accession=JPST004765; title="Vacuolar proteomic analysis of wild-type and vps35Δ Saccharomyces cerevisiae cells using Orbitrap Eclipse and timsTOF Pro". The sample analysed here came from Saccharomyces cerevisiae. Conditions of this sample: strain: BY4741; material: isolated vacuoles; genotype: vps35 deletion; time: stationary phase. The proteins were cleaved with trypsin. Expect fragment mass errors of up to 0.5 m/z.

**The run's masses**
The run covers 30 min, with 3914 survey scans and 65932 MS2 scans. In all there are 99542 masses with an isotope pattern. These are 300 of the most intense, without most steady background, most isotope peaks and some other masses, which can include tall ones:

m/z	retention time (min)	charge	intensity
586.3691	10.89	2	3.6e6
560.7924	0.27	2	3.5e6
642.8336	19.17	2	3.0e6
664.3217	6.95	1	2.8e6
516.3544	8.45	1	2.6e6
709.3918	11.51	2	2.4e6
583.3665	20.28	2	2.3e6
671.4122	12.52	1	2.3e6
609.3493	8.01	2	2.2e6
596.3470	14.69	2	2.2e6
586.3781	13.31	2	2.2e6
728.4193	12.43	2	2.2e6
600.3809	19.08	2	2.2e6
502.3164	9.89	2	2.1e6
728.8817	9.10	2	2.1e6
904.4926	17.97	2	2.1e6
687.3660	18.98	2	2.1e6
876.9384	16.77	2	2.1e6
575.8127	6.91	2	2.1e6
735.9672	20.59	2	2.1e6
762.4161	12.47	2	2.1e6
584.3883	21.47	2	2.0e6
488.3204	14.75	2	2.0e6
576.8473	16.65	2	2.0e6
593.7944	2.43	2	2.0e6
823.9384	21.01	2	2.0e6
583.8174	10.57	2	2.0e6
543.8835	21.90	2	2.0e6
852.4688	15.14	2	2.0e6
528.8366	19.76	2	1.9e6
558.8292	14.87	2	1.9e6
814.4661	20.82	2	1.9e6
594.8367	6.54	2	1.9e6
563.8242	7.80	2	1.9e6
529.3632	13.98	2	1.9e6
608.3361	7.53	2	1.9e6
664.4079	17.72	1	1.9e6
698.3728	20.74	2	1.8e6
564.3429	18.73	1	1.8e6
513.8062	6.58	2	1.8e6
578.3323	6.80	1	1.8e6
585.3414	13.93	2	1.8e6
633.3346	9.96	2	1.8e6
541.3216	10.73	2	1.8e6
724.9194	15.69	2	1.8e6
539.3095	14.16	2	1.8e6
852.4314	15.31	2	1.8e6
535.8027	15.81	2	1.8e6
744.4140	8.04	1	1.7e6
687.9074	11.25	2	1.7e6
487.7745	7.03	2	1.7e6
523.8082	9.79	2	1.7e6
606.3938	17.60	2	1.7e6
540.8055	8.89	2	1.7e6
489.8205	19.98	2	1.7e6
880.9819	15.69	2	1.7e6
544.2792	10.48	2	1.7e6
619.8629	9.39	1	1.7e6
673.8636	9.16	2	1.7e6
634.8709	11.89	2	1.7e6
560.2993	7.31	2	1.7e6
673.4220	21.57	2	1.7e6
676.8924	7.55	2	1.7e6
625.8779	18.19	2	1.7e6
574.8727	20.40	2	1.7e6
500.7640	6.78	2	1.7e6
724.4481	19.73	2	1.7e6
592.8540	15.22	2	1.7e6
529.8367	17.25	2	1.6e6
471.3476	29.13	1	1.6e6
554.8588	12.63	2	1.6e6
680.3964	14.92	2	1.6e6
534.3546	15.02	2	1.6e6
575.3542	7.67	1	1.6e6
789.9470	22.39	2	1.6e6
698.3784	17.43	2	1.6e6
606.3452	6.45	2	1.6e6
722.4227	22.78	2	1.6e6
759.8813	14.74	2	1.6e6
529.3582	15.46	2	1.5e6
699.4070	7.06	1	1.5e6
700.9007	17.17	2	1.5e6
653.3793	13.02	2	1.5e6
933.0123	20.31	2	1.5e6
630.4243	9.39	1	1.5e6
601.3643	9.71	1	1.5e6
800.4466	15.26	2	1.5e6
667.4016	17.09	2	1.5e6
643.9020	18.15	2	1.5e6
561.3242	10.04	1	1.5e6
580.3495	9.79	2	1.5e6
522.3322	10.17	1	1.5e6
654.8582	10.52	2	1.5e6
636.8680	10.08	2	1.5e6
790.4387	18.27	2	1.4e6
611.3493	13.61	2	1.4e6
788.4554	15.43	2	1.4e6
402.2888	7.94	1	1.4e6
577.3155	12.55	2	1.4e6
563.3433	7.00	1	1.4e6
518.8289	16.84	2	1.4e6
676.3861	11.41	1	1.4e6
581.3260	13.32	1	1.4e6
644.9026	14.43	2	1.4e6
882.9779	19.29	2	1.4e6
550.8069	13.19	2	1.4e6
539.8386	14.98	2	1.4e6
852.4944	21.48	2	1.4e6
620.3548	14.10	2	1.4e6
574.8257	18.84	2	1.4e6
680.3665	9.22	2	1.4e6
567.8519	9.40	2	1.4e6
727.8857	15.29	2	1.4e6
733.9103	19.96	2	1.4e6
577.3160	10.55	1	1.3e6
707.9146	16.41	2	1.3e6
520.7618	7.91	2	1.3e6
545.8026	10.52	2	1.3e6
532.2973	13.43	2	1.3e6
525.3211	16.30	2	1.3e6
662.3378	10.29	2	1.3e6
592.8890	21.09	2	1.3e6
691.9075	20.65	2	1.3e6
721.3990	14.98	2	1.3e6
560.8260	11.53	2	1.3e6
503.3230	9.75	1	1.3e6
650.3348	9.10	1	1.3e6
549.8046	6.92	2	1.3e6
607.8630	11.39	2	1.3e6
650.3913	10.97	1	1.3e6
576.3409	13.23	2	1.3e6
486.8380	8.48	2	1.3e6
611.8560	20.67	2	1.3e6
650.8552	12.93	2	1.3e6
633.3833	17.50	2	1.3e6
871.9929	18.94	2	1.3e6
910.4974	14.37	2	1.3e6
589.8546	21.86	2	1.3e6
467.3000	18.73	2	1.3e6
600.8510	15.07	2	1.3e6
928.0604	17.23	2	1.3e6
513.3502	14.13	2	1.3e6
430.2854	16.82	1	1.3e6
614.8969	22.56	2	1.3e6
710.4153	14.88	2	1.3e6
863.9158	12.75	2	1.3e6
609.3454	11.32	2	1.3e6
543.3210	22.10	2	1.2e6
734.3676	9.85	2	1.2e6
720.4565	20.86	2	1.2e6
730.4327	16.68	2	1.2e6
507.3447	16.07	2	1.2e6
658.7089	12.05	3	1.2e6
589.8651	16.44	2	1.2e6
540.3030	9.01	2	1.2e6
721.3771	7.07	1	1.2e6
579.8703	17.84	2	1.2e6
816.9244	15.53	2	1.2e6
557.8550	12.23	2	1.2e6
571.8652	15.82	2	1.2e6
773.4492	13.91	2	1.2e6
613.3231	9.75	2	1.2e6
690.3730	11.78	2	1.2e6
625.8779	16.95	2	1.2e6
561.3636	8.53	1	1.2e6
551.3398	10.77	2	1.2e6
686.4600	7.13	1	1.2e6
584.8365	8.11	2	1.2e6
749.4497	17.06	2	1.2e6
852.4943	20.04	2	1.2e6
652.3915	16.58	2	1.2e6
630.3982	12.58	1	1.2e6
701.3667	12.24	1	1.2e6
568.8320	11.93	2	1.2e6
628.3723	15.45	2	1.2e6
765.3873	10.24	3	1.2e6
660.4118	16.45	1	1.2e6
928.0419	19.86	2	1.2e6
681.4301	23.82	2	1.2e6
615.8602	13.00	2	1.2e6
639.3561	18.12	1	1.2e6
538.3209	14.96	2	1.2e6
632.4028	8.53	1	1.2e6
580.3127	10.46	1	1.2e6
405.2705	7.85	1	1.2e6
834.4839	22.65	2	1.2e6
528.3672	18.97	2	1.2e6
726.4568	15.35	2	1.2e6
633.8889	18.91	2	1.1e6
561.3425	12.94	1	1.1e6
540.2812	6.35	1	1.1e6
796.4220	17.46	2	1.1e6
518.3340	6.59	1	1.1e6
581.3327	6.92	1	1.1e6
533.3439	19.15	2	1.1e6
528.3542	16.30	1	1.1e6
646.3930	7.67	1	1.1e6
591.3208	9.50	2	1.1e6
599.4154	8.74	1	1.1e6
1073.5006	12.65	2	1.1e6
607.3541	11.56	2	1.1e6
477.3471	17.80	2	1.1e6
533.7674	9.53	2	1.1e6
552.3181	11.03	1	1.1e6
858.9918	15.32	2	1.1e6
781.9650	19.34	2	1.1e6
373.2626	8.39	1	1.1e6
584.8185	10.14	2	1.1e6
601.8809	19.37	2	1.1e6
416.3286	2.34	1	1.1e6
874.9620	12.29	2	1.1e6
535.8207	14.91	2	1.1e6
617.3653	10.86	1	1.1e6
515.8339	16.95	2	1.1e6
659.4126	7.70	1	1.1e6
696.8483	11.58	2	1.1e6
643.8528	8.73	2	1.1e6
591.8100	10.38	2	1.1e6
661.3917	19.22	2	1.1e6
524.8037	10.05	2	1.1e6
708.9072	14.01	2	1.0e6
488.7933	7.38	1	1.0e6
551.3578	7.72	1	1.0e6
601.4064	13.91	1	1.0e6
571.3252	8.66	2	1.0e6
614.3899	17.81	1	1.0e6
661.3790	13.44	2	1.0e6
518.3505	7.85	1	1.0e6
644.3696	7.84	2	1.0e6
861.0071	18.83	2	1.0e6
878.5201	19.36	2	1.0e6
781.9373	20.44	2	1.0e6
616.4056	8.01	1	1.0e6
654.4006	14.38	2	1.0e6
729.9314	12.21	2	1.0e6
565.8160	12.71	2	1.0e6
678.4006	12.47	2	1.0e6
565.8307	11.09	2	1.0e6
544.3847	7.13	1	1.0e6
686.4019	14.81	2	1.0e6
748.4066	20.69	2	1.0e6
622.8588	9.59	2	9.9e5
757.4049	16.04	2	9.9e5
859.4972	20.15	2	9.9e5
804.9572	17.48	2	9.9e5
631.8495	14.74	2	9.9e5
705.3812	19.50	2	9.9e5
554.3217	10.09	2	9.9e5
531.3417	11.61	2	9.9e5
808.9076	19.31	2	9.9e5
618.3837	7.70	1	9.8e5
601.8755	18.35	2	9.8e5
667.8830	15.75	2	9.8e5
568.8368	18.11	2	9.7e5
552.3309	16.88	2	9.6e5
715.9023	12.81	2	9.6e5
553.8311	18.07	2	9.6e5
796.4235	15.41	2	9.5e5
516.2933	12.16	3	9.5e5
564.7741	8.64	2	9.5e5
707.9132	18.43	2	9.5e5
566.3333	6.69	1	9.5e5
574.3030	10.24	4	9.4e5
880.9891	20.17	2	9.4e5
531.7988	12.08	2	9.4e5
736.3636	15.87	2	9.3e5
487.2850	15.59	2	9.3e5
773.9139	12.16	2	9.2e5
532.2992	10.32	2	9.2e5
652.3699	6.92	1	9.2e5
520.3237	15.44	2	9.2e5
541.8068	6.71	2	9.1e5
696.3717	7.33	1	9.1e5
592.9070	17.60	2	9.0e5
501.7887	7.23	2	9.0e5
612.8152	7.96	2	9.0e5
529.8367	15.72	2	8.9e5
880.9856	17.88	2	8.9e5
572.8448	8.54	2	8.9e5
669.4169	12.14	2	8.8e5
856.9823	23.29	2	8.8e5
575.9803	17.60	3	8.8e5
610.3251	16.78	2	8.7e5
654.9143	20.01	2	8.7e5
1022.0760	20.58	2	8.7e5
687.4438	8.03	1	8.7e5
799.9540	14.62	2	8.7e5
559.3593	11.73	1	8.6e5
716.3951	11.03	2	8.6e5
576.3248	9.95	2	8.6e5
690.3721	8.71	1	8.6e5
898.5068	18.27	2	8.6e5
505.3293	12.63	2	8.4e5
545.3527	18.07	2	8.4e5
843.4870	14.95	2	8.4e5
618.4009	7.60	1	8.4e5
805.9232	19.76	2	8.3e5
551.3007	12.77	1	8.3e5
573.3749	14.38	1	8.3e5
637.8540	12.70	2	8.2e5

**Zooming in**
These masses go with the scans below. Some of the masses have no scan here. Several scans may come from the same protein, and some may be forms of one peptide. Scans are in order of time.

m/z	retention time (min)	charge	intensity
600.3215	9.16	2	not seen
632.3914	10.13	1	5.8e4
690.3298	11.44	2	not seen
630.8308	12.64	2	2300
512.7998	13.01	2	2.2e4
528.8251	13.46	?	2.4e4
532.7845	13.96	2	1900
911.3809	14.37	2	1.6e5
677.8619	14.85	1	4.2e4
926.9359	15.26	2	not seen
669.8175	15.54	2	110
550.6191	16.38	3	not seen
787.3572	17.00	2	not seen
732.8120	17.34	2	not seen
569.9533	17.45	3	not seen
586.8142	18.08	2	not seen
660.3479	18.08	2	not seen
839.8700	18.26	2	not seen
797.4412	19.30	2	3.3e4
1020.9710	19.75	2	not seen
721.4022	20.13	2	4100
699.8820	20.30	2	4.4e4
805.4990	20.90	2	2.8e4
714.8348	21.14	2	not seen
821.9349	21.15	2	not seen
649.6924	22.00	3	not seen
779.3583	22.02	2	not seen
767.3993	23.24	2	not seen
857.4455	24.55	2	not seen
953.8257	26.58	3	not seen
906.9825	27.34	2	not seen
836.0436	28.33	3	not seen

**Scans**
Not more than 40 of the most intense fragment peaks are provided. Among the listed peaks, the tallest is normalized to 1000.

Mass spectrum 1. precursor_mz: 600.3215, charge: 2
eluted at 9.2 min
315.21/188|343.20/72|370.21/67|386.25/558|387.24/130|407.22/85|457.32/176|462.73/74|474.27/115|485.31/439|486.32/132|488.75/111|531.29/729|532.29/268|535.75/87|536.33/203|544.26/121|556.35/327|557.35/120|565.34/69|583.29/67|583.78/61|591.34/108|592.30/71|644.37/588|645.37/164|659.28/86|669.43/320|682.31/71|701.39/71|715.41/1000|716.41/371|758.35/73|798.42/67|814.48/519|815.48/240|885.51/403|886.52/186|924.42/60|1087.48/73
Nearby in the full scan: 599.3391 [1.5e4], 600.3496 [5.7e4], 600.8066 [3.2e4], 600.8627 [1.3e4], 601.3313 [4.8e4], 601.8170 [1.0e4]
Labelled peaks:
387.24 y3
474.27 y4
531.29 y5
644.37 y6
715.41 y7
814.48 y8
885.51 y9
536.33 y10 2+
315.21 b3
386.25 b4
485.31 b5
556.35 b6
669.43 b7
407.22 b9 2+
370.21 y3-NH3
457.32 a5
591.34 prec-H2O 2+
486.32 b5 isotope
532.29 y5 isotope
557.35 b6 isotope
645.37 y6 isotope
716.41 y7 isotope
815.48 y8 isotope
886.52 y9 isotope
Top candidate: AGK[Carboxymethyl]AVALGSPDR (moderate)
Protein: V-type proton ATPase catalytic subunit A (VMA1, P17255), if the peptide is right

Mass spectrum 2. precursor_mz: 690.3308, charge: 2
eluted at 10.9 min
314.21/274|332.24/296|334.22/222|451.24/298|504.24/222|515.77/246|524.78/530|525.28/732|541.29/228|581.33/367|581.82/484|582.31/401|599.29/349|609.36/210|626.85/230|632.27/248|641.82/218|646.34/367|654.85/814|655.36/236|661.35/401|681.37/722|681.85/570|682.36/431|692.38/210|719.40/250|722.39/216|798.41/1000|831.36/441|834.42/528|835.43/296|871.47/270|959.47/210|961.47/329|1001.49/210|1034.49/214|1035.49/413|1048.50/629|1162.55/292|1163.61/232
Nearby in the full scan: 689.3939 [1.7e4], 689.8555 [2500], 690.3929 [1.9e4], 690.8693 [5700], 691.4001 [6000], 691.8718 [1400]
Labelled peaks:
661.35 y6
798.41 y7
961.47 y8
1048.50 y9
524.78 y9 2+
581.33 y10 2+
654.85 y11 2+
332.24 b3
582.31 b5
719.40 b6
834.42 b7
1034.49 b9
1162.55 b10
515.77 y9-H2O 2+
314.21 b3-H2O
681.37 prec-H2O 2+
835.43 b7 isotope
1163.61 b10 isotope
Top candidate: AFISYHDEAQKA (very strong)
Protein: V-type proton ATPase catalytic subunit A (VMA1, P17255)

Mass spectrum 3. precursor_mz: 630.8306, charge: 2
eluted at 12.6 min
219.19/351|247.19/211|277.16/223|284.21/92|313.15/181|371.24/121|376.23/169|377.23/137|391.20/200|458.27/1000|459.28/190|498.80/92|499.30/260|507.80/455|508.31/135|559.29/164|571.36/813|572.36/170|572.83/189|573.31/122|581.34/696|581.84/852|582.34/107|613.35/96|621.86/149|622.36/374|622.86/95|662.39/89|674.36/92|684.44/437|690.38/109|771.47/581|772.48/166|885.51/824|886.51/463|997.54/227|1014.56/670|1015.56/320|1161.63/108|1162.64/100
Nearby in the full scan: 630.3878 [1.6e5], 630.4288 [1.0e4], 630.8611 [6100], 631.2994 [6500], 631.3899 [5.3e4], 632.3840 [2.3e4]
Labelled peaks:
284.21 y2
371.24 y3
458.27 y4
571.36 y5
684.44 y6
771.47 y7
885.51 y8
1014.56 y9
507.80 y9 2+
1161.63 y10
581.34 y10 2+
247.19 b2
376.23 b3
690.38 b6
277.16 y5-H2O 2+
997.54 y9-NH3
498.80 y9-H2O 2+
559.29 b5-H2O
219.19 a2
662.39 a6
621.86 prec-H2O 2+
459.28 y4 isotope
572.36 y5 isotope
772.48 y7 isotope
886.51 y8 isotope
1015.56 y9 isotope
1162.64 y10 isotope
Top candidate: VFENSLISSHK (very strong)
Protein: V-type proton ATPase catalytic subunit A (VMA1, P17255)

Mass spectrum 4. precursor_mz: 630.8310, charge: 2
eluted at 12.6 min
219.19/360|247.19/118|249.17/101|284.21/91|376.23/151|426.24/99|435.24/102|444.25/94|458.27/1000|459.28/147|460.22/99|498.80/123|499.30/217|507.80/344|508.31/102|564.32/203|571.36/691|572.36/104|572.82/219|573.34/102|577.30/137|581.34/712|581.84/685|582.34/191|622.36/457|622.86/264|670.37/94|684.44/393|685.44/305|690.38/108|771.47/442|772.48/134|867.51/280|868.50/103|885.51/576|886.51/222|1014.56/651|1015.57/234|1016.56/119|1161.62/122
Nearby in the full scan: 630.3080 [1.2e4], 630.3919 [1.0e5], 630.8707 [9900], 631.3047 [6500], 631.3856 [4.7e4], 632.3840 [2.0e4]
Same precursor as scan 3 and at about the same time. The peaks in common include that scan's y5, y6, y7, y8, y9, y9 2+, y10 and y10 2+.
Labelled peaks:
284.21 y2
458.27 y4
571.36 y5
684.44 y6
771.47 y7
885.51 y8
1014.56 y9
507.80 y9 2+
1161.62 y10
581.34 y10 2+
247.19 b2
376.23 b3
577.30 b5
690.38 b6
867.51 y8-H2O
498.80 y9-H2O 2+
219.19 a2
459.28 y4 isotope
572.36 y5 isotope
772.48 y7 isotope
886.51 y8 isotope
1015.57 y9 isotope
Top candidate: VFENSLISSHK (very strong)
Protein: V-type proton ATPase catalytic subunit A (VMA1, P17255)

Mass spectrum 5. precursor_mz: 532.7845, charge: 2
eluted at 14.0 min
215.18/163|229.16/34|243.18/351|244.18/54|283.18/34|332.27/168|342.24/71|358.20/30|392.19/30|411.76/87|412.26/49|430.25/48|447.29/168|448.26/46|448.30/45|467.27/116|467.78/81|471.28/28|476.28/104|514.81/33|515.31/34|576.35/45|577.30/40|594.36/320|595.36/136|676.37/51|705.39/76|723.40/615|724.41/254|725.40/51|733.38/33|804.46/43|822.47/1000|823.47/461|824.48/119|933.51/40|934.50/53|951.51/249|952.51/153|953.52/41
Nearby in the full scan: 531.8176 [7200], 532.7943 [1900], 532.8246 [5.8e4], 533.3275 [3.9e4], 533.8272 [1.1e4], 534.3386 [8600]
Labelled peaks:
332.27 y3
447.29 y4
594.36 y5
723.40 y6
822.47 y7
411.76 y7 2+
951.51 y8
476.28 y8 2+
243.18 b2
342.24 b3
471.28 b4
733.38 b6
430.25 y4-NH3
576.35 y5-H2O
804.46 y7-H2O
933.51 y8-H2O
934.50 y8-NH3
467.27 y8-H2O 2+
215.18 a2
448.26 y4 isotope
595.36 y5 isotope
724.41 y6 isotope
823.47 y7 isotope
952.51 y8 isotope
Top candidate: LEVEFDGKK (very strong)
Protein: V-type proton ATPase catalytic subunit A (VMA1, P17255)

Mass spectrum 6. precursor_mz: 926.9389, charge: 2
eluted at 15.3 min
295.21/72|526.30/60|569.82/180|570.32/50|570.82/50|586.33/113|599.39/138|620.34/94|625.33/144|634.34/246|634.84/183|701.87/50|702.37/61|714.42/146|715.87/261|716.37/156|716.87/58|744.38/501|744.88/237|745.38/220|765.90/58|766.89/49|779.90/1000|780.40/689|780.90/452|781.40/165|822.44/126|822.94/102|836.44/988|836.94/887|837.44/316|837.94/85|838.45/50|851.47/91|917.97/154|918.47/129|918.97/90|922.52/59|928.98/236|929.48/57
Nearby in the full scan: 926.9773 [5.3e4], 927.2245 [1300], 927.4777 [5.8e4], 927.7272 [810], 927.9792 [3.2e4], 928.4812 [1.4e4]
Labelled peaks:
295.21 y2
586.33 y5
570.32 y10 2+
599.39 b5
714.42 b6
851.47 b7
922.52 b8
526.30 b9 2+
634.34 b11 2+
715.87 b12 2+
744.38 b13 2+
779.90 b14 2+
836.44 b15 2+
917.97 prec-H2O 2+
Top candidate: RISLEDHAESEYGAIY (very strong)
Protein: V-type proton ATPase catalytic subunit A (VMA1, P17255)

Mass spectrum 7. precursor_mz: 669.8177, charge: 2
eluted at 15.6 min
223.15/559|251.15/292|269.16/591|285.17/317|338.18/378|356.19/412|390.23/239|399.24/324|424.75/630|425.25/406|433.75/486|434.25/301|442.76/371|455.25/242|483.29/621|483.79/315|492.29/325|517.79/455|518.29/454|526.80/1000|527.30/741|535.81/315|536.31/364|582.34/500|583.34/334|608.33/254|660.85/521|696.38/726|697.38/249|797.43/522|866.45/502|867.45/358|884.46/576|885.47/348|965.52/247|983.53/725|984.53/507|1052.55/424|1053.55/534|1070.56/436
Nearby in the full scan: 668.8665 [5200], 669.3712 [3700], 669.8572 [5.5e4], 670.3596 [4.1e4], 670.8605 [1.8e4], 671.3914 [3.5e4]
Labelled peaks:
269.16 y2
356.19 y3
455.25 y4
285.17 b2
582.34 b5
696.38 b6
797.43 b7
884.46 b8
983.53 b9
1070.56 b10
251.15 y2-H2O
390.23 b7-H2O 2+
866.45 b8-H2O
965.52 b9-H2O
1052.55 b10-H2O
608.33 b11-H2O 2+
660.85 prec-H2O 2+
697.38 b6 isotope
867.45 b8-H2O isotope
885.47 b8 isotope
984.53 b9 isotope
Top candidate: HFPSINTSVSYS (very strong)
Protein: V-type proton ATPase catalytic subunit A (VMA1, P17255)

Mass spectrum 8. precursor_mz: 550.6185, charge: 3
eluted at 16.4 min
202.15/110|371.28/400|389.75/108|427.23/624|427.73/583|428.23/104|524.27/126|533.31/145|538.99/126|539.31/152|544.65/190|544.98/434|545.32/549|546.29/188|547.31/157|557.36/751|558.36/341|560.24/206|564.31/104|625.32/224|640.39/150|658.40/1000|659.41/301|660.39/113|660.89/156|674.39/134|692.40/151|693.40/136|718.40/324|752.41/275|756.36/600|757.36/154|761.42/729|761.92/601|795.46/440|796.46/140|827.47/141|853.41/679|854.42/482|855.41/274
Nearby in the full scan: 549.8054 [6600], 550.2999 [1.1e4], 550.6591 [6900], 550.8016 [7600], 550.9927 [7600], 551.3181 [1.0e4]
Labelled peaks:
371.28 y3
557.36 y4
658.40 y5
795.46 y6
761.42 y12 2+
692.40 b6
427.23 b10 3+
539.31 y4-H2O
752.41 y12-H2O 2+
674.39 b6-H2O
640.39 b10 2+ or y5-H2O
544.98 prec-H2O 3+
558.36 y4 isotope
659.41 y5 isotope
796.46 y6 isotope
Top candidate: KSDFTLYHTWPVR (very strong)
Protein: V-type proton ATPase catalytic subunit A (VMA1, P17255)

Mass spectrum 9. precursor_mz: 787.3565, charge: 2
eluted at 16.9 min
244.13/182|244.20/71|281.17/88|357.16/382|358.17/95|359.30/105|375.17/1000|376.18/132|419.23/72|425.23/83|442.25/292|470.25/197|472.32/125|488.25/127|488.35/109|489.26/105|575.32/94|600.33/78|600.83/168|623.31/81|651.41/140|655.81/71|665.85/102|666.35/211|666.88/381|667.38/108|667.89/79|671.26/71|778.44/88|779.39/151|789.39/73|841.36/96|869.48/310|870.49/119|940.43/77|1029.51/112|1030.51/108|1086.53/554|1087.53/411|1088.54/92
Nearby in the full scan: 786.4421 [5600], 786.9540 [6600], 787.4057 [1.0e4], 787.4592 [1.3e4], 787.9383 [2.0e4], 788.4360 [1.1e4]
Labelled peaks:
359.30 y3
651.41 y5
869.48 y7
1029.51 y8
1086.53 y9
600.33 y10 2+
665.85 y11 2+
244.13 b2
375.17 b3
357.16 b3-H2O
470.25 b4-H2O
488.25 b4 or y4
778.44 prec-H2O 2+
376.18 b3 isotope
870.49 y7 isotope
1087.53 y9 isotope
Top candidate: ENMIGC[Carbamidomethyl]AM[Oxidation]YELVK (very strong)
Protein: V-type proton ATPase catalytic subunit A (VMA1, P17255)

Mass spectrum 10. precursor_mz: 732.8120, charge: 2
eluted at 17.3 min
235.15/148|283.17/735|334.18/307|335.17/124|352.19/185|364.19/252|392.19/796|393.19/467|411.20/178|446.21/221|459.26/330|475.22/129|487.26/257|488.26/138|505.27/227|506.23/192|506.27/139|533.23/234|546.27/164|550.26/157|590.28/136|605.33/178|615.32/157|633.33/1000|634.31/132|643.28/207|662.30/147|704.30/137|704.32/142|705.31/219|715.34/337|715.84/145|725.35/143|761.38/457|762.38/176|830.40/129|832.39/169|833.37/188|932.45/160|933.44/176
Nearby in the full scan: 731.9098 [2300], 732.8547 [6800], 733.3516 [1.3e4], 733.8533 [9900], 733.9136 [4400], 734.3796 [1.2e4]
Labelled peaks:
283.17 y2
533.23 y4
590.28 y5
704.32 y6
832.39 y7
392.19 b3
505.27 b4
633.33 b5
761.38 b6
932.45 b8
352.19 y3-H2O
487.26 b4-H2O
615.32 b5-H2O
364.19 a3
605.33 a5
634.31 b5 isotope
762.38 b6 isotope
Top candidate: EDFLQQNGYSTY (strong)
Protein: V-type proton ATPase catalytic subunit A (VMA1, P17255)

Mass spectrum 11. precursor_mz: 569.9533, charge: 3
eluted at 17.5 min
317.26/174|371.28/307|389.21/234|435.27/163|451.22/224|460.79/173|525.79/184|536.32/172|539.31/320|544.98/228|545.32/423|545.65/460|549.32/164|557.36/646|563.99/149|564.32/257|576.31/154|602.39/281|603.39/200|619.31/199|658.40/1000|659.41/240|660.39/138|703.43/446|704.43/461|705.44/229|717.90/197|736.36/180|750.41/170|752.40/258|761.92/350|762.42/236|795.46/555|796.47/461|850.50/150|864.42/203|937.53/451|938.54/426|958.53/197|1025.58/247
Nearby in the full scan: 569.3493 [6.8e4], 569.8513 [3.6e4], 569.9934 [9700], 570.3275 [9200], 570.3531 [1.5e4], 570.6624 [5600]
Relative to scan 8, the neutral mass is about 58.00 Da heavier. Recurring here: that scan's y3, y4, y5 and y6. Moved by the same mass: that scan's b6 to 750.41.
Labelled peaks:
371.28 y3
557.36 y4
658.40 y5
795.46 y6
958.53 y7
389.21 b3
750.41 b6
525.79 b8 2+
576.31 b9 2+
539.31 y4-H2O
752.40 y12-H2O 2+
619.31 b5-H2O
536.32 b4 or y8 2+
717.90 y11 2+ or b11 2+
564.32 prec-H2O 3+
659.41 y5 isotope
Top candidate: K[Carboxymethyl]SDFTLYHTWPVR (moderate)
Protein: V-type proton ATPase catalytic subunit A (VMA1, P17255), if the peptide is right

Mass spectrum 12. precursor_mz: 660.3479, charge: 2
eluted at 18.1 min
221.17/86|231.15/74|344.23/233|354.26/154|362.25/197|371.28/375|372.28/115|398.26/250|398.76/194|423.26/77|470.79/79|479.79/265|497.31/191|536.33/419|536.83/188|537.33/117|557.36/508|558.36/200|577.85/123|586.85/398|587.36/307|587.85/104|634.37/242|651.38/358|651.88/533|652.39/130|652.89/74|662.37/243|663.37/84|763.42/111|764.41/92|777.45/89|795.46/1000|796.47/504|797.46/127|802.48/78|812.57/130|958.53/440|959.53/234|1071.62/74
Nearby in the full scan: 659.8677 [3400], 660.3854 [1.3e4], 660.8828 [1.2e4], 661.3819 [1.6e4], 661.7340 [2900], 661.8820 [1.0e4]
Compared with scan 8, this peptide measures about 330.15 Da lighter. Shared peaks include that scan's y3, y4 and y6. Shifted by that mass: scan 8's b6 to 362.25 (b3 here).
Labelled peaks:
371.28 y3
557.36 y4
795.46 y6
398.26 y6 2+
958.53 y7
479.79 y7 2+
1071.62 y8
536.33 y8 2+
586.85 y9 2+
362.25 b3
662.37 b5
763.42 b6
354.26 y3-NH3
777.45 y6-H2O
470.79 y7-H2O 2+
577.85 y9-H2O 2+
231.15 b2-H2O
344.23 b3-H2O
221.17 a2
497.31 a4
634.37 a5
651.38 prec-H2O 2+
372.28 y3 isotope
558.36 y4 isotope
663.37 b5 isotope
796.47 y6 isotope
959.53 y7 isotope
Top candidate: FTLYHTWPVR (very strong)
Protein: V-type proton ATPase catalytic subunit A (VMA1, P17255)

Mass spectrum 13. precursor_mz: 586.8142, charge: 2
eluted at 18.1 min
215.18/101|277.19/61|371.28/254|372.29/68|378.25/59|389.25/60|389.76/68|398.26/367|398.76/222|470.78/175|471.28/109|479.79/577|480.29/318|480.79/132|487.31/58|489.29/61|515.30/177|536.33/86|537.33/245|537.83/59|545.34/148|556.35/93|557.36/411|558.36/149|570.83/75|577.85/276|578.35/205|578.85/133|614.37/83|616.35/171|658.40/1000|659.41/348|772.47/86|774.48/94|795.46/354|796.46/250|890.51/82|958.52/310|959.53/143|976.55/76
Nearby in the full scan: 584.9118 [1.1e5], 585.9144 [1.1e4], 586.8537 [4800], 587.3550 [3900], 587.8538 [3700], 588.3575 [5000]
Compared with scan 12, this peptide measures about 147.07 Da lighter. Recurring here: scan 12's y3, y4, y6, y6 2+, y7, y7 2+ and y8 2+. Shifted by that mass: scan 12's b3 to 215.18 (b2 here), b5 to 515.30 (b4 here), b6 to 616.35 (b5 here).
Labelled peaks:
371.28 y3
557.36 y4
658.40 y5
795.46 y6
398.26 y6 2+
958.52 y7
479.79 y7 2+
536.33 y8 2+
215.18 b2
378.25 b3
515.30 b4
616.35 b5
389.25 y6-H2O 2+
470.78 y7-H2O 2+
487.31 a4
577.85 prec-H2O 2+
372.29 y3 isotope
558.36 y4 isotope
659.41 y5 isotope
959.53 y7 isotope
Top candidate: TLYHTWPVR (very strong)
Protein: V-type proton ATPase catalytic subunit A (VMA1, P17255)

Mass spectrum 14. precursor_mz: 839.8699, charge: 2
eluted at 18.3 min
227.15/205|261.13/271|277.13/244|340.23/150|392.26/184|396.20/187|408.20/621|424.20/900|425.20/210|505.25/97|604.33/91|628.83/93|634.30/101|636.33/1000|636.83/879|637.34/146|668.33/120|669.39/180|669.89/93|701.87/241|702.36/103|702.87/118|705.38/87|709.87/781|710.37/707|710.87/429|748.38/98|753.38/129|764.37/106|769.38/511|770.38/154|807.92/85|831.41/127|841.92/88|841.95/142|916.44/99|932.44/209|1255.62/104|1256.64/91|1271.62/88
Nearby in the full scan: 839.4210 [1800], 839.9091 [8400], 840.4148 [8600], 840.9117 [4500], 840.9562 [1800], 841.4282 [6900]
Labelled peaks:
392.26 y4
668.33 y6
769.38 y7
932.44 y8
1271.62 y11
636.33 y11 2+
709.87 y12 2+
261.13 b2
408.20 b3
505.25 b4
634.30 b5
770.38 y7 isotope
Top candidate: MEFPELYTEM[Oxidation]SGTK (very strong)
Protein: V-type proton ATPase catalytic subunit A (VMA1, P17255)

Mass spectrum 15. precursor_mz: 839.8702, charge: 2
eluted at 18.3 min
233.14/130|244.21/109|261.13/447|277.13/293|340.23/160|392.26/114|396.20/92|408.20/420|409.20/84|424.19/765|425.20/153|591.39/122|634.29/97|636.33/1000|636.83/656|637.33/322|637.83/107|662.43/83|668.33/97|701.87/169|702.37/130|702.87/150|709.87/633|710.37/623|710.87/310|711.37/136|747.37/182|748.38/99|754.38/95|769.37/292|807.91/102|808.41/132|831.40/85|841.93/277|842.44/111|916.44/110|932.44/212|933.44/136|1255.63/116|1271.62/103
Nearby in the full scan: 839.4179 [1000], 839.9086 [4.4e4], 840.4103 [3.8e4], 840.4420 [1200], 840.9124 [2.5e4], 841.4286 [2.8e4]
The same precursor as scan 14 and at about the same time. Shared peaks include that scan's b5, y4, y6, y7, y8, y11, y11 2+ and y12 2+.
Labelled peaks:
392.26 y4
668.33 y6
769.37 y7
932.44 y8
1271.62 y11
636.33 y11 2+
709.87 y12 2+
261.13 b2
408.20 b3
634.29 b5
747.37 b6
233.14 a2
409.20 b3 isotope
748.38 b6 isotope
933.44 y8 isotope
Top candidate: MEFPELYTEM[Oxidation]SGTK (very strong)
Protein: V-type proton ATPase catalytic subunit A (VMA1, P17255)

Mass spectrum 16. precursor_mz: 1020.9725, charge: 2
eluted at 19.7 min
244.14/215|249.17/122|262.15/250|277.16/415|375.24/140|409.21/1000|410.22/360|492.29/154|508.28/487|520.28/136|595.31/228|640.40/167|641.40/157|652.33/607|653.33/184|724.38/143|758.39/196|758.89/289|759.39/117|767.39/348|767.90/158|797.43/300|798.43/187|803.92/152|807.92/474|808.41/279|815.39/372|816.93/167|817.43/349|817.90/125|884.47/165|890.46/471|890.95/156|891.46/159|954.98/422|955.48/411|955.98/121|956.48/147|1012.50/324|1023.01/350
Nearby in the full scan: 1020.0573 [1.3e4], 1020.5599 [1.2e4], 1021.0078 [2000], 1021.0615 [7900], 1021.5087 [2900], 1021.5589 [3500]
Labelled peaks:
262.15 y2
409.21 y3
508.28 y4
595.31 y5
652.33 y6
815.39 y7
375.24 b3
797.43 b7
884.47 b8
767.39 b15 2+
816.93 b16 2+
890.46 b17 2+
954.98 b18 2+
244.14 y2-H2O
410.22 y3 isotope
653.33 y6 isotope
798.43 b7 isotope
Top candidate: FQVGDHISGGDIYGSVFEN (strong)
Protein: V-type proton ATPase catalytic subunit A (VMA1, P17255)

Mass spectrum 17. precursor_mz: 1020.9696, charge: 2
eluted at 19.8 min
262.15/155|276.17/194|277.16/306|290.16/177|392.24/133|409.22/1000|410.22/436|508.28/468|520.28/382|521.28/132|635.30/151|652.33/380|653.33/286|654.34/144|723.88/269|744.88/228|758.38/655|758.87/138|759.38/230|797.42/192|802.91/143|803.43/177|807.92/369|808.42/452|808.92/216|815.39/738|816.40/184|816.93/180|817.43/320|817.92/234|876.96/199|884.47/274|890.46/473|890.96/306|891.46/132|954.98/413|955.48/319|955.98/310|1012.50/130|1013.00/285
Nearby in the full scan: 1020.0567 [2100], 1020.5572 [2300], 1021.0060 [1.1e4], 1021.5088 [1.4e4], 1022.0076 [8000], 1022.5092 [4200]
The same precursor as scan 16 and at about the same time. Shared peaks include scan 16's b16 2+, b17 2+, b18 2+, y2, y3, y4, y6 and y7.
Labelled peaks:
262.15 y2
409.22 y3
508.28 y4
652.33 y6
815.39 y7
276.17 b2
797.42 b7
884.47 b8
723.88 b14 2+
816.93 b16 2+
890.46 b17 2+
954.98 b18 2+
392.24 y3-NH3
635.30 y6-NH3
816.40 y7 isotope
Top candidate: FQVGDHISGGDIYGSVFEN (very strong)
Protein: V-type proton ATPase catalytic subunit A (VMA1, P17255)

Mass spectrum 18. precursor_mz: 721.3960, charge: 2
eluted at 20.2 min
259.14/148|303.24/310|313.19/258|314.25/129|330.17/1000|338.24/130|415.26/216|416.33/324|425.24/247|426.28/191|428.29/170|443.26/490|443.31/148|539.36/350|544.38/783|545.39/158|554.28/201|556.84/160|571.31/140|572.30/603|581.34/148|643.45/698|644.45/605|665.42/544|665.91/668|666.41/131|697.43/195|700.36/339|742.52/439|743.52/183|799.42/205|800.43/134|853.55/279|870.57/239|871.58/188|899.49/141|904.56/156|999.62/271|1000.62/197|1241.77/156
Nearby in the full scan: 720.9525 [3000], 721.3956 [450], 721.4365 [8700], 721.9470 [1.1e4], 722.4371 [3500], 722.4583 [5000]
Labelled peaks:
303.24 y3
416.33 y4
544.38 y5
643.45 y6
742.52 y7
870.57 y8
999.62 y9
556.84 y10 2+
1241.77 y11
330.17 b3
443.26 b4
572.30 b5
700.36 b6
799.42 b7
853.55 y8-NH3
425.24 b4-H2O
554.28 b5-H2O
415.26 a4
545.39 y5 isotope
743.52 y7 isotope
800.43 b7 isotope
1000.62 y9 isotope
Top candidate: AEELEQVVQLVGK (very strong)
Protein: V-type proton ATPase catalytic subunit A (VMA1, P17255)

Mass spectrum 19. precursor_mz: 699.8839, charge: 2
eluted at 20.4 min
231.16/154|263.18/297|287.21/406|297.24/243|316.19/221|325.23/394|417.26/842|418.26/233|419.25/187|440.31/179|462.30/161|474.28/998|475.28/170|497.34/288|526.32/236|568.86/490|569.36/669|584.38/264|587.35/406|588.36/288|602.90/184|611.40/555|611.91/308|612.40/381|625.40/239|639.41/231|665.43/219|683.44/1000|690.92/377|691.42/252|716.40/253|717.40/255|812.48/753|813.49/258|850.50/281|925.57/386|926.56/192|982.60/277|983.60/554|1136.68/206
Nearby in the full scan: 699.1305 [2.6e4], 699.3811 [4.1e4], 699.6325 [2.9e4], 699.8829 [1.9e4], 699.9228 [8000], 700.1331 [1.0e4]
Labelled peaks:
263.18 y2
417.26 y4
474.28 y5
587.35 y6
716.40 y7
287.21 b3
497.34 b5
584.38 b6
683.44 b7
812.48 b8
925.57 b9
982.60 b10
1136.68 b12
568.86 b12 2+
625.40 b13 2+
569.36 y6-H2O
665.43 b7-H2O
690.92 prec-H2O 2+
418.26 y4 isotope
475.28 y5 isotope
813.49 b8 isotope
926.56 b9 isotope
Top candidate: TGKPLSVELGPGLM (very strong)
Protein: V-type proton ATPase catalytic subunit A (VMA1, P17255)

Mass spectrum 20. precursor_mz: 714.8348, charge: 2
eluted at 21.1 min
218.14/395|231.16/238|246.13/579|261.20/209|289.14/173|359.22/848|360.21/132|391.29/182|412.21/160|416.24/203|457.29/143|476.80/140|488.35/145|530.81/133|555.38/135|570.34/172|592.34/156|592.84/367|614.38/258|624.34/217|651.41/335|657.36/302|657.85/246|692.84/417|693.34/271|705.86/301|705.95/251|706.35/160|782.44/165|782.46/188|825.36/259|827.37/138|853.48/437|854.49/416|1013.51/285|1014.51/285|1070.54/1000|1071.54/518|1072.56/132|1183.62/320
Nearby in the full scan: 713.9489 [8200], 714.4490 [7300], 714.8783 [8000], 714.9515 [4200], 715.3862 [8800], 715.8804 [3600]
Labelled peaks:
488.35 y4
651.41 y5
782.46 y6
853.48 y7
1013.51 y8
1070.54 y9
1183.62 y10
592.34 y10 2+
657.85 y11 2+
416.24 b4
218.14 a2
246.13 b2 or y2
359.22 b3 or y3
705.86 prec-H2O 2+
1071.54 y9 isotope
Top candidate: NMIGC[Carbamidomethyl]AMYELVK (very strong)
Protein: V-type proton ATPase catalytic subunit A (VMA1, P17255)

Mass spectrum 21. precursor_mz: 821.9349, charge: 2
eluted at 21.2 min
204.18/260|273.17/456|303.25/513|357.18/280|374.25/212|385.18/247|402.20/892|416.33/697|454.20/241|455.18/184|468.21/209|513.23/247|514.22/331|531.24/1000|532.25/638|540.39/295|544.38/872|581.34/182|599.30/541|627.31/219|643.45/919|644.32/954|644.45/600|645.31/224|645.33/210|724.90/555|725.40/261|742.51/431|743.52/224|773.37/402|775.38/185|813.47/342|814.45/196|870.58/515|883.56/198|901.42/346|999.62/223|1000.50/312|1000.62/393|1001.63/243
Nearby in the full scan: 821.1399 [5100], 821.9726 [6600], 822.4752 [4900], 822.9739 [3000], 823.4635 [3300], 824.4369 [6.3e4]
Compared with scan 18, the neutral mass is about 201.08 Da heavier. The peaks in common include that scan's y3, y4, y5, y6, y7, y8 and y9. Shifted by that mass: that scan's b3 to 531.24 (b5 here), b4 to 644.32 (b6 here), b5 to 773.37 (b7 here), b6 to 901.42 (b8 here), b7 to 1000.62 (b9 here).
Labelled peaks:
204.18 y2
303.25 y3
416.33 y4
544.38 y5
643.45 y6
742.51 y7
870.58 y8
999.62 y9
273.17 b3
402.20 b4
531.24 b5
644.32 b6
773.37 b7
901.42 b8
1000.62 b9
725.40 y7-NH3
385.18 b4-NH3
513.23 b5-H2O
514.22 b5-NH3
627.31 b6-NH3
374.25 a4
743.52 y7 isotope
1001.63 b9 isotope
Top candidate: SNAEELEQVVQLVGK (very strong)
Protein: V-type proton ATPase catalytic subunit A (VMA1, P17255)

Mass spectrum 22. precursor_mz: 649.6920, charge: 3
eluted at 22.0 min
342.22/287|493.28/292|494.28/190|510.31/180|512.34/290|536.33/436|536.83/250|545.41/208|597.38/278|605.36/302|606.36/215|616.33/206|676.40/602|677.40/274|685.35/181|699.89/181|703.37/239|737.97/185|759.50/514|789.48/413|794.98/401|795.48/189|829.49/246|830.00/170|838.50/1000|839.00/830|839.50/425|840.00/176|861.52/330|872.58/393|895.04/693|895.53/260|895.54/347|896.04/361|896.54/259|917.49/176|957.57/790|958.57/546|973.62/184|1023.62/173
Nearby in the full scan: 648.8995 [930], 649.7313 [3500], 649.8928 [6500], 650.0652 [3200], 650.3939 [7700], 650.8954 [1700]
Labelled peaks:
545.41 y5
759.50 y7
872.58 y8
973.62 y9
794.98 y14 2+
838.50 y15 2+
895.04 y16 2+
597.38 y16 3+
676.40 b7
861.52 b8
677.40 b7 isotope
Top candidate: SALSDSDK[Carbamidomethyl]ITLDVATLIK (moderate)
Protein: V-type proton ATPase catalytic subunit A (VMA1, P17255), if the peptide is right

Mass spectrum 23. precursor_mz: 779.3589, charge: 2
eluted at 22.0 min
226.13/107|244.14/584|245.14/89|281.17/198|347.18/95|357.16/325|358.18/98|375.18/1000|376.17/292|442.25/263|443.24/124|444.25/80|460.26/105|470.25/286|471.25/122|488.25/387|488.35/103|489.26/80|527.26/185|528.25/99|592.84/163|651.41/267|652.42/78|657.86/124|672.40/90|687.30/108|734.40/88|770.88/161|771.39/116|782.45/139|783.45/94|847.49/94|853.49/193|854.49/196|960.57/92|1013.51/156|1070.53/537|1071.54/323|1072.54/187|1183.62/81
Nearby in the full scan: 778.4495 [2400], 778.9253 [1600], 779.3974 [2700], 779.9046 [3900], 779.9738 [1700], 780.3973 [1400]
Relative to scan 9, this peptide measures about 16.00 Da lighter. Shared peaks include scan 9's b2, b3 and y5. Moved by the same mass, divided by the ion's charge: scan 9's y7 to 853.49, y8 to 1013.51, y9 to 1070.53, y11 2+ to 657.86.
Labelled peaks:
651.41 y5
782.45 y6
853.49 y7
1013.51 y8
1070.53 y9
1183.62 y10
657.86 y11 2+
244.14 b2
375.18 b3
226.13 b2-H2O
357.16 b3-H2O
470.25 b4-H2O
527.26 b5-H2O
687.30 b6-H2O
347.18 a3
460.26 a4
488.25 b4 or y4
376.17 b3 isotope
652.42 y5 isotope
1071.54 y9 isotope
Top candidate: ENMIGC[Carbamidomethyl]AMYELVK (very strong)
Protein: V-type proton ATPase catalytic subunit A (VMA1, P17255)

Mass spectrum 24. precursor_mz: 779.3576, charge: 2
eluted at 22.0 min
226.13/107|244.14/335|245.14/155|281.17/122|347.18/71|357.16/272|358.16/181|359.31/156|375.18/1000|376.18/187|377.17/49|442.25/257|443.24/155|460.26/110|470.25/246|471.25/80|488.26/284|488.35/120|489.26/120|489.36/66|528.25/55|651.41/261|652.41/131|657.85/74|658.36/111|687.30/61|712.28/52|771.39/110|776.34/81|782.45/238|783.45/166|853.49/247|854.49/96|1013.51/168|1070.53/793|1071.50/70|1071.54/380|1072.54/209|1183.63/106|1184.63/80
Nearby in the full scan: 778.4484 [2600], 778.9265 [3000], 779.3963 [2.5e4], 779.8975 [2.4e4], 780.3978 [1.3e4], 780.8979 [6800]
The same precursor as scan 23 and at about the same time. Shared peaks include that scan's b3, y5, y6, y7, y8, y9, y10 and y11 2+.
Labelled peaks:
359.31 y3
651.41 y5
782.45 y6
853.49 y7
1013.51 y8
1070.53 y9
1183.63 y10
657.85 y11 2+
244.14 b2
375.18 b3
776.34 b7
226.13 b2-H2O
357.16 b3-H2O
470.25 b4-H2O
528.25 b5-NH3
687.30 b6-H2O
347.18 a3
460.26 a4
488.26 b4 or y4
376.18 b3 isotope
652.41 y5 isotope
854.49 y7 isotope
1071.50 y9 isotope
1184.63 y10 isotope
Top candidate: ENMIGC[Carbamidomethyl]AMYELVK (very strong)
Protein: V-type proton ATPase catalytic subunit A (VMA1, P17255)

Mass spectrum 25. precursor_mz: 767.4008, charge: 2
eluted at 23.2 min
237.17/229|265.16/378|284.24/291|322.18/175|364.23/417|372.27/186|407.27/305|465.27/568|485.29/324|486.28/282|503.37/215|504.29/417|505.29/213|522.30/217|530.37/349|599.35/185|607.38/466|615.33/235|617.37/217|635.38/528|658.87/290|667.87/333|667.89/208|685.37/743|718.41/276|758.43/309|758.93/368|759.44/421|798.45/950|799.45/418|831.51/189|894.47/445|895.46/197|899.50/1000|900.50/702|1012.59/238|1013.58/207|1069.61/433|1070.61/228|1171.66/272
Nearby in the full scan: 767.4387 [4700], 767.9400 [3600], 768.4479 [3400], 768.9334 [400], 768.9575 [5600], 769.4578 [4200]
Labelled peaks:
322.18 y2
485.29 y3
685.37 y5
798.45 y6
899.50 y7
1012.59 y8
1069.61 y9
364.23 b3
465.27 b4
522.30 b5
635.38 b6
504.29 b5-H2O
617.37 b6-H2O
718.41 b7-H2O
831.51 b8-H2O
758.43 prec-H2O 2+
799.45 y6 isotope
900.50 y7 isotope
1070.61 y9 isotope
Top candidate: SIYTGITLAEYFR (very strong)
Protein: V-type proton ATPase catalytic subunit A (VMA1, P17255)

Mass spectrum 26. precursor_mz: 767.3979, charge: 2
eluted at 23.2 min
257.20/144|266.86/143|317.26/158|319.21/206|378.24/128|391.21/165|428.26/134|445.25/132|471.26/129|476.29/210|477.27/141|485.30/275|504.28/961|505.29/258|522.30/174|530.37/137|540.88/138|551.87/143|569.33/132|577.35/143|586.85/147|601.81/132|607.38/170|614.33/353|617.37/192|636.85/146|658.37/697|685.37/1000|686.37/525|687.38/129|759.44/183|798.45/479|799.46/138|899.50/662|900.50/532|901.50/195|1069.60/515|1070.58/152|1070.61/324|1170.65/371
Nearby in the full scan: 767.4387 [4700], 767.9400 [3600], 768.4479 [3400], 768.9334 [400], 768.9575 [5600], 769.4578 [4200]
Same precursor as scan 25 and at about the same time. Recurring here: that scan's b5, y3, y5, y6, y7 and y9.
Labelled peaks:
485.30 y3
614.33 y4
685.37 y5
798.45 y6
899.50 y7
1069.60 y9
1170.65 y10
522.30 b5
658.37 y11-H2O 2+
504.28 b5-H2O
617.37 b6-H2O
607.38 a6
505.29 b5-H2O isotope
686.37 y5 isotope
799.46 y6 isotope
1070.58 y9 isotope
Top candidate: SIYTGITLAEYFR (very strong)
Protein: V-type proton ATPase catalytic subunit A (VMA1, P17255)

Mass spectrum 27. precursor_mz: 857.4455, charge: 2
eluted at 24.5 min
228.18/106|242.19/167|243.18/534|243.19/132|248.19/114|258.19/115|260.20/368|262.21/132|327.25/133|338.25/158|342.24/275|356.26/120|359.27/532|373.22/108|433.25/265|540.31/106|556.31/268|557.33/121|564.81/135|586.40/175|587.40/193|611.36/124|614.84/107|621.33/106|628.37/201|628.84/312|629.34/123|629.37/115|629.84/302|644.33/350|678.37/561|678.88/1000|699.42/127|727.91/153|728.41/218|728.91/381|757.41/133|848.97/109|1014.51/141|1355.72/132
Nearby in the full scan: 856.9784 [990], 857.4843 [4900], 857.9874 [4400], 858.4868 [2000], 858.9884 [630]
Labelled peaks:
260.20 y2
359.27 y3
586.40 y5
243.18 b2
356.26 b3
557.33 b5
628.37 b6
757.41 b7
1355.72 b12
242.19 y2-H2O
342.24 y3-NH3
338.25 b3-H2O
540.31 b5-NH3
611.36 b6-NH3
Top candidate: EILSNAEELEQVVQL (very strong)
Protein: V-type proton ATPase catalytic subunit A (VMA1, P17255)

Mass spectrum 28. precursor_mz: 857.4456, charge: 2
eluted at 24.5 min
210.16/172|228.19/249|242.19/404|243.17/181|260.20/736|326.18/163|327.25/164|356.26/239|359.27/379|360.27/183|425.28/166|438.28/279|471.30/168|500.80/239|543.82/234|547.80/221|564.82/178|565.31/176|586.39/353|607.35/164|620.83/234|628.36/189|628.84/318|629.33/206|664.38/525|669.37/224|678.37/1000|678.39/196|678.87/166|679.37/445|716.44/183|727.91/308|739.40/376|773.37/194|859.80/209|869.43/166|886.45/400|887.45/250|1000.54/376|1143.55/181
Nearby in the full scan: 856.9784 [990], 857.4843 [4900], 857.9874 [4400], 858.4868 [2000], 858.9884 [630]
The same precursor as scan 27 and at about the same time. Shared peaks include scan 27's b3, b6, y2, y3 and y5.
Labelled peaks:
260.20 y2
359.27 y3
586.39 y5
356.26 b3
628.36 b6
886.45 b8
242.19 y2-H2O
425.28 b4-H2O
739.40 b7-H2O
869.43 b8-NH3
887.45 b8 isotope
Top candidate: EILSNAEELEQVVQL (very strong)
Protein: V-type proton ATPase catalytic subunit A (VMA1, P17255)

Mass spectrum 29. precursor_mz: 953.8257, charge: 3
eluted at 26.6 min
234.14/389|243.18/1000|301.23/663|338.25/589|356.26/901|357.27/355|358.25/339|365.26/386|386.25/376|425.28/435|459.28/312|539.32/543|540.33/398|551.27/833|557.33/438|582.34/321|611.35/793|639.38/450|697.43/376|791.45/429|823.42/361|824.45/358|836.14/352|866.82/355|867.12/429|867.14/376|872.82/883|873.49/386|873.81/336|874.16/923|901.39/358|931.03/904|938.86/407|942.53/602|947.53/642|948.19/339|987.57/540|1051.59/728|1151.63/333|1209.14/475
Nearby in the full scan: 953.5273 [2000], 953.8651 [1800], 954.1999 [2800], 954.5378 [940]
Labelled peaks:
551.27 y5
866.82 y16 2+
931.03 y17 2+
987.57 y18 2+
1209.14 y22 2+
873.49 y24 3+
243.18 b2
356.26 b3
557.33 b5
948.19 prec-H2O 3+
Top candidate: EILSNAEELEQVVQLVGK[Carboxymethyl]SALSDSDK (very weak)
Protein: V-type proton ATPase catalytic subunit A (VMA1, P17255), if the peptide is right

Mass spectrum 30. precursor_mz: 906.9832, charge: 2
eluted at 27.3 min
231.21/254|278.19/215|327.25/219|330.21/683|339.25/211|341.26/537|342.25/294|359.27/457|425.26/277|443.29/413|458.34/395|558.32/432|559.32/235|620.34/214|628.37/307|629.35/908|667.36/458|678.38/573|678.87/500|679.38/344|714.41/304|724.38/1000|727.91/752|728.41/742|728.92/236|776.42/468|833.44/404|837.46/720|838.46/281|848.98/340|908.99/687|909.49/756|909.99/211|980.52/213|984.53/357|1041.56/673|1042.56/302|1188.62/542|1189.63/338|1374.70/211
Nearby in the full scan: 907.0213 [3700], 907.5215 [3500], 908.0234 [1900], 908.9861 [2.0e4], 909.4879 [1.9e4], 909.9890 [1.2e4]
Against scan 28, this peptide measures about 99.08 Da heavier. Shared peaks include that scan's b6. Moved by the same mass: scan 28's y2 to 359.27 (y3 here), y3 to 458.34 (y4 here).
Labelled peaks:
231.21 y2
359.27 y3
458.34 y4
443.29 b4
628.37 b6
341.26 y3-H2O
667.36 y6-H2O
339.25 b3-NH3
425.26 b4-H2O
Top candidate: EILSNAEELEQVVQLV (strong)
Protein: V-type proton ATPase catalytic subunit A (VMA1, P17255)

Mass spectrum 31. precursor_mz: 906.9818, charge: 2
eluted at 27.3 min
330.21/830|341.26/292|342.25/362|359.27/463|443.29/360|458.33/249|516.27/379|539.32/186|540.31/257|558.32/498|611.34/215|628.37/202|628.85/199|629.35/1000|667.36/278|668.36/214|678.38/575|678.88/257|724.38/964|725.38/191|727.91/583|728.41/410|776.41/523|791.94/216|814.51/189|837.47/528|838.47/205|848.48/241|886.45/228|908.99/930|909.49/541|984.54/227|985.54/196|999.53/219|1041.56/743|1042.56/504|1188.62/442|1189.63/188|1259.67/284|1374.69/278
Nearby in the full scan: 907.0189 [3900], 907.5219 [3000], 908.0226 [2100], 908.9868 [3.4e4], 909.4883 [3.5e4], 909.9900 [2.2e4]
The same precursor as scan 30 and at about the same time. Shared peaks include scan 30's b4, b6, y3 and y4.
Labelled peaks:
359.27 y3
458.33 y4
814.51 y7
443.29 b4
628.37 b6
886.45 b8
999.53 b9
341.26 y3-H2O
667.36 y6-H2O
540.31 b5-NH3
611.34 b6-NH3
539.32 b5-H2O or y5-H2O
Top candidate: EILSNAEELEQVVQLV (strong)
Protein: V-type proton ATPase catalytic subunit A (VMA1, P17255)

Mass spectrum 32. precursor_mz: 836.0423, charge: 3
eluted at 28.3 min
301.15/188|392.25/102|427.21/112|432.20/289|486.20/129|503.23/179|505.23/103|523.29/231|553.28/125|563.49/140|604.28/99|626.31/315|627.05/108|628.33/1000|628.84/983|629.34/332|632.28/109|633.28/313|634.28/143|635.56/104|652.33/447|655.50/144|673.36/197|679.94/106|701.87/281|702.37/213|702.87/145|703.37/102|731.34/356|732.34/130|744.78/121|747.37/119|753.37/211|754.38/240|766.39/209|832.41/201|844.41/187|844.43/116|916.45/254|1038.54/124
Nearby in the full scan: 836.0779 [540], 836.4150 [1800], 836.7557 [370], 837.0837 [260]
Labelled peaks:
392.25 y4
523.29 y5
652.33 y6
753.37 y7
916.45 y8
628.33 y11 2+
701.87 y12 2+
766.39 y13 2+
301.15 b3
432.20 b4
503.23 b5
632.28 b6
731.34 b7
844.41 b8
626.31 b11 2+
505.23 y5-H2O
486.20 b5-NH3
604.28 a6
732.34 b7 isotope
Top candidate: GNEMAEVLMEFPELYTEMSGTK (very strong)
Protein: V-type proton ATPase catalytic subunit A (VMA1, P17255)

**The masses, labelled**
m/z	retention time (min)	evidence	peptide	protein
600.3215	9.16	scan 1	AGK[Carboxymethyl]AVALGSPDR (uncertain)	VMA1, if the peptide is right
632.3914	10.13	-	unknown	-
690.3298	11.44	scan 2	AFISYHDEAQKA	VMA1
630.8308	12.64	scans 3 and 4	VFENSLISSHK	VMA1
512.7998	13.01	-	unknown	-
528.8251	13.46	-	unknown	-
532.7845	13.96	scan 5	LEVEFDGKK	VMA1
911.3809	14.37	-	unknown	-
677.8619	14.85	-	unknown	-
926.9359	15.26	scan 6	RISLEDHAESEYGAIY	VMA1
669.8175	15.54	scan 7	HFPSINTSVSYS	VMA1
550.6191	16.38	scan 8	KSDFTLYHTWPVR	VMA1
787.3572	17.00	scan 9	ENMIGC[Carbamidomethyl]AM[Oxidation]YELVK	VMA1
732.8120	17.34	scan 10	EDFLQQNGYSTY	VMA1
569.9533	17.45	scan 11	K[Carboxymethyl]SDFTLYHTWPVR (uncertain)	VMA1, if the peptide is right
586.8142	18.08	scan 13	TLYHTWPVR	VMA1
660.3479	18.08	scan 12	FTLYHTWPVR	VMA1
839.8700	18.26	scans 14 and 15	MEFPELYTEM[Oxidation]SGTK	VMA1
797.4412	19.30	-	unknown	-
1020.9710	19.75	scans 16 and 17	FQVGDHISGGDIYGSVFEN	VMA1
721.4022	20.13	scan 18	AEELEQVVQLVGK	VMA1
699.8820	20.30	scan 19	TGKPLSVELGPGLM	VMA1
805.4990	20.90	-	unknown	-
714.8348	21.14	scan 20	NMIGC[Carbamidomethyl]AMYELVK	VMA1
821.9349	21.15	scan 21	SNAEELEQVVQLVGK	VMA1
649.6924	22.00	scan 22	SALSDSDK[Carbamidomethyl]ITLDVATLIK (uncertain)	VMA1, if the peptide is right
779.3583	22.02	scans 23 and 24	ENMIGC[Carbamidomethyl]AMYELVK	VMA1
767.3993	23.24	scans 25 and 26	SIYTGITLAEYFR	VMA1
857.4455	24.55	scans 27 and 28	EILSNAEELEQVVQL	VMA1
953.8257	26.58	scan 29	EILSNAEELEQVVQLVGK[Carboxymethyl]SALSDSDK (only a guess)	VMA1, if the peptide is right
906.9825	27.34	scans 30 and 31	EILSNAEELEQVVQLV	VMA1
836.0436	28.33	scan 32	GNEMAEVLMEFPELYTEMSGTK	VMA1

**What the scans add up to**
- Scans 2, 3, 4, 5, 6, 7, 8, 9, 10, 12, 13, 14, 15, 16, 17, 18, 19, 20, 21, 23, 24, 25, 26, 27, 28, 30, 31 and 32: 20 peptides of V-type proton ATPase catalytic subunit A (VMA1, P17255). These scans cover residues 14-29, 39-51, 89-102, 147-172, 199-219, 742-763, 787-799, 905-916, 942-959, 978-989 and 1004-1015 of its 1071 residues. Scans 1, 11, 22 and 29 may belong here too.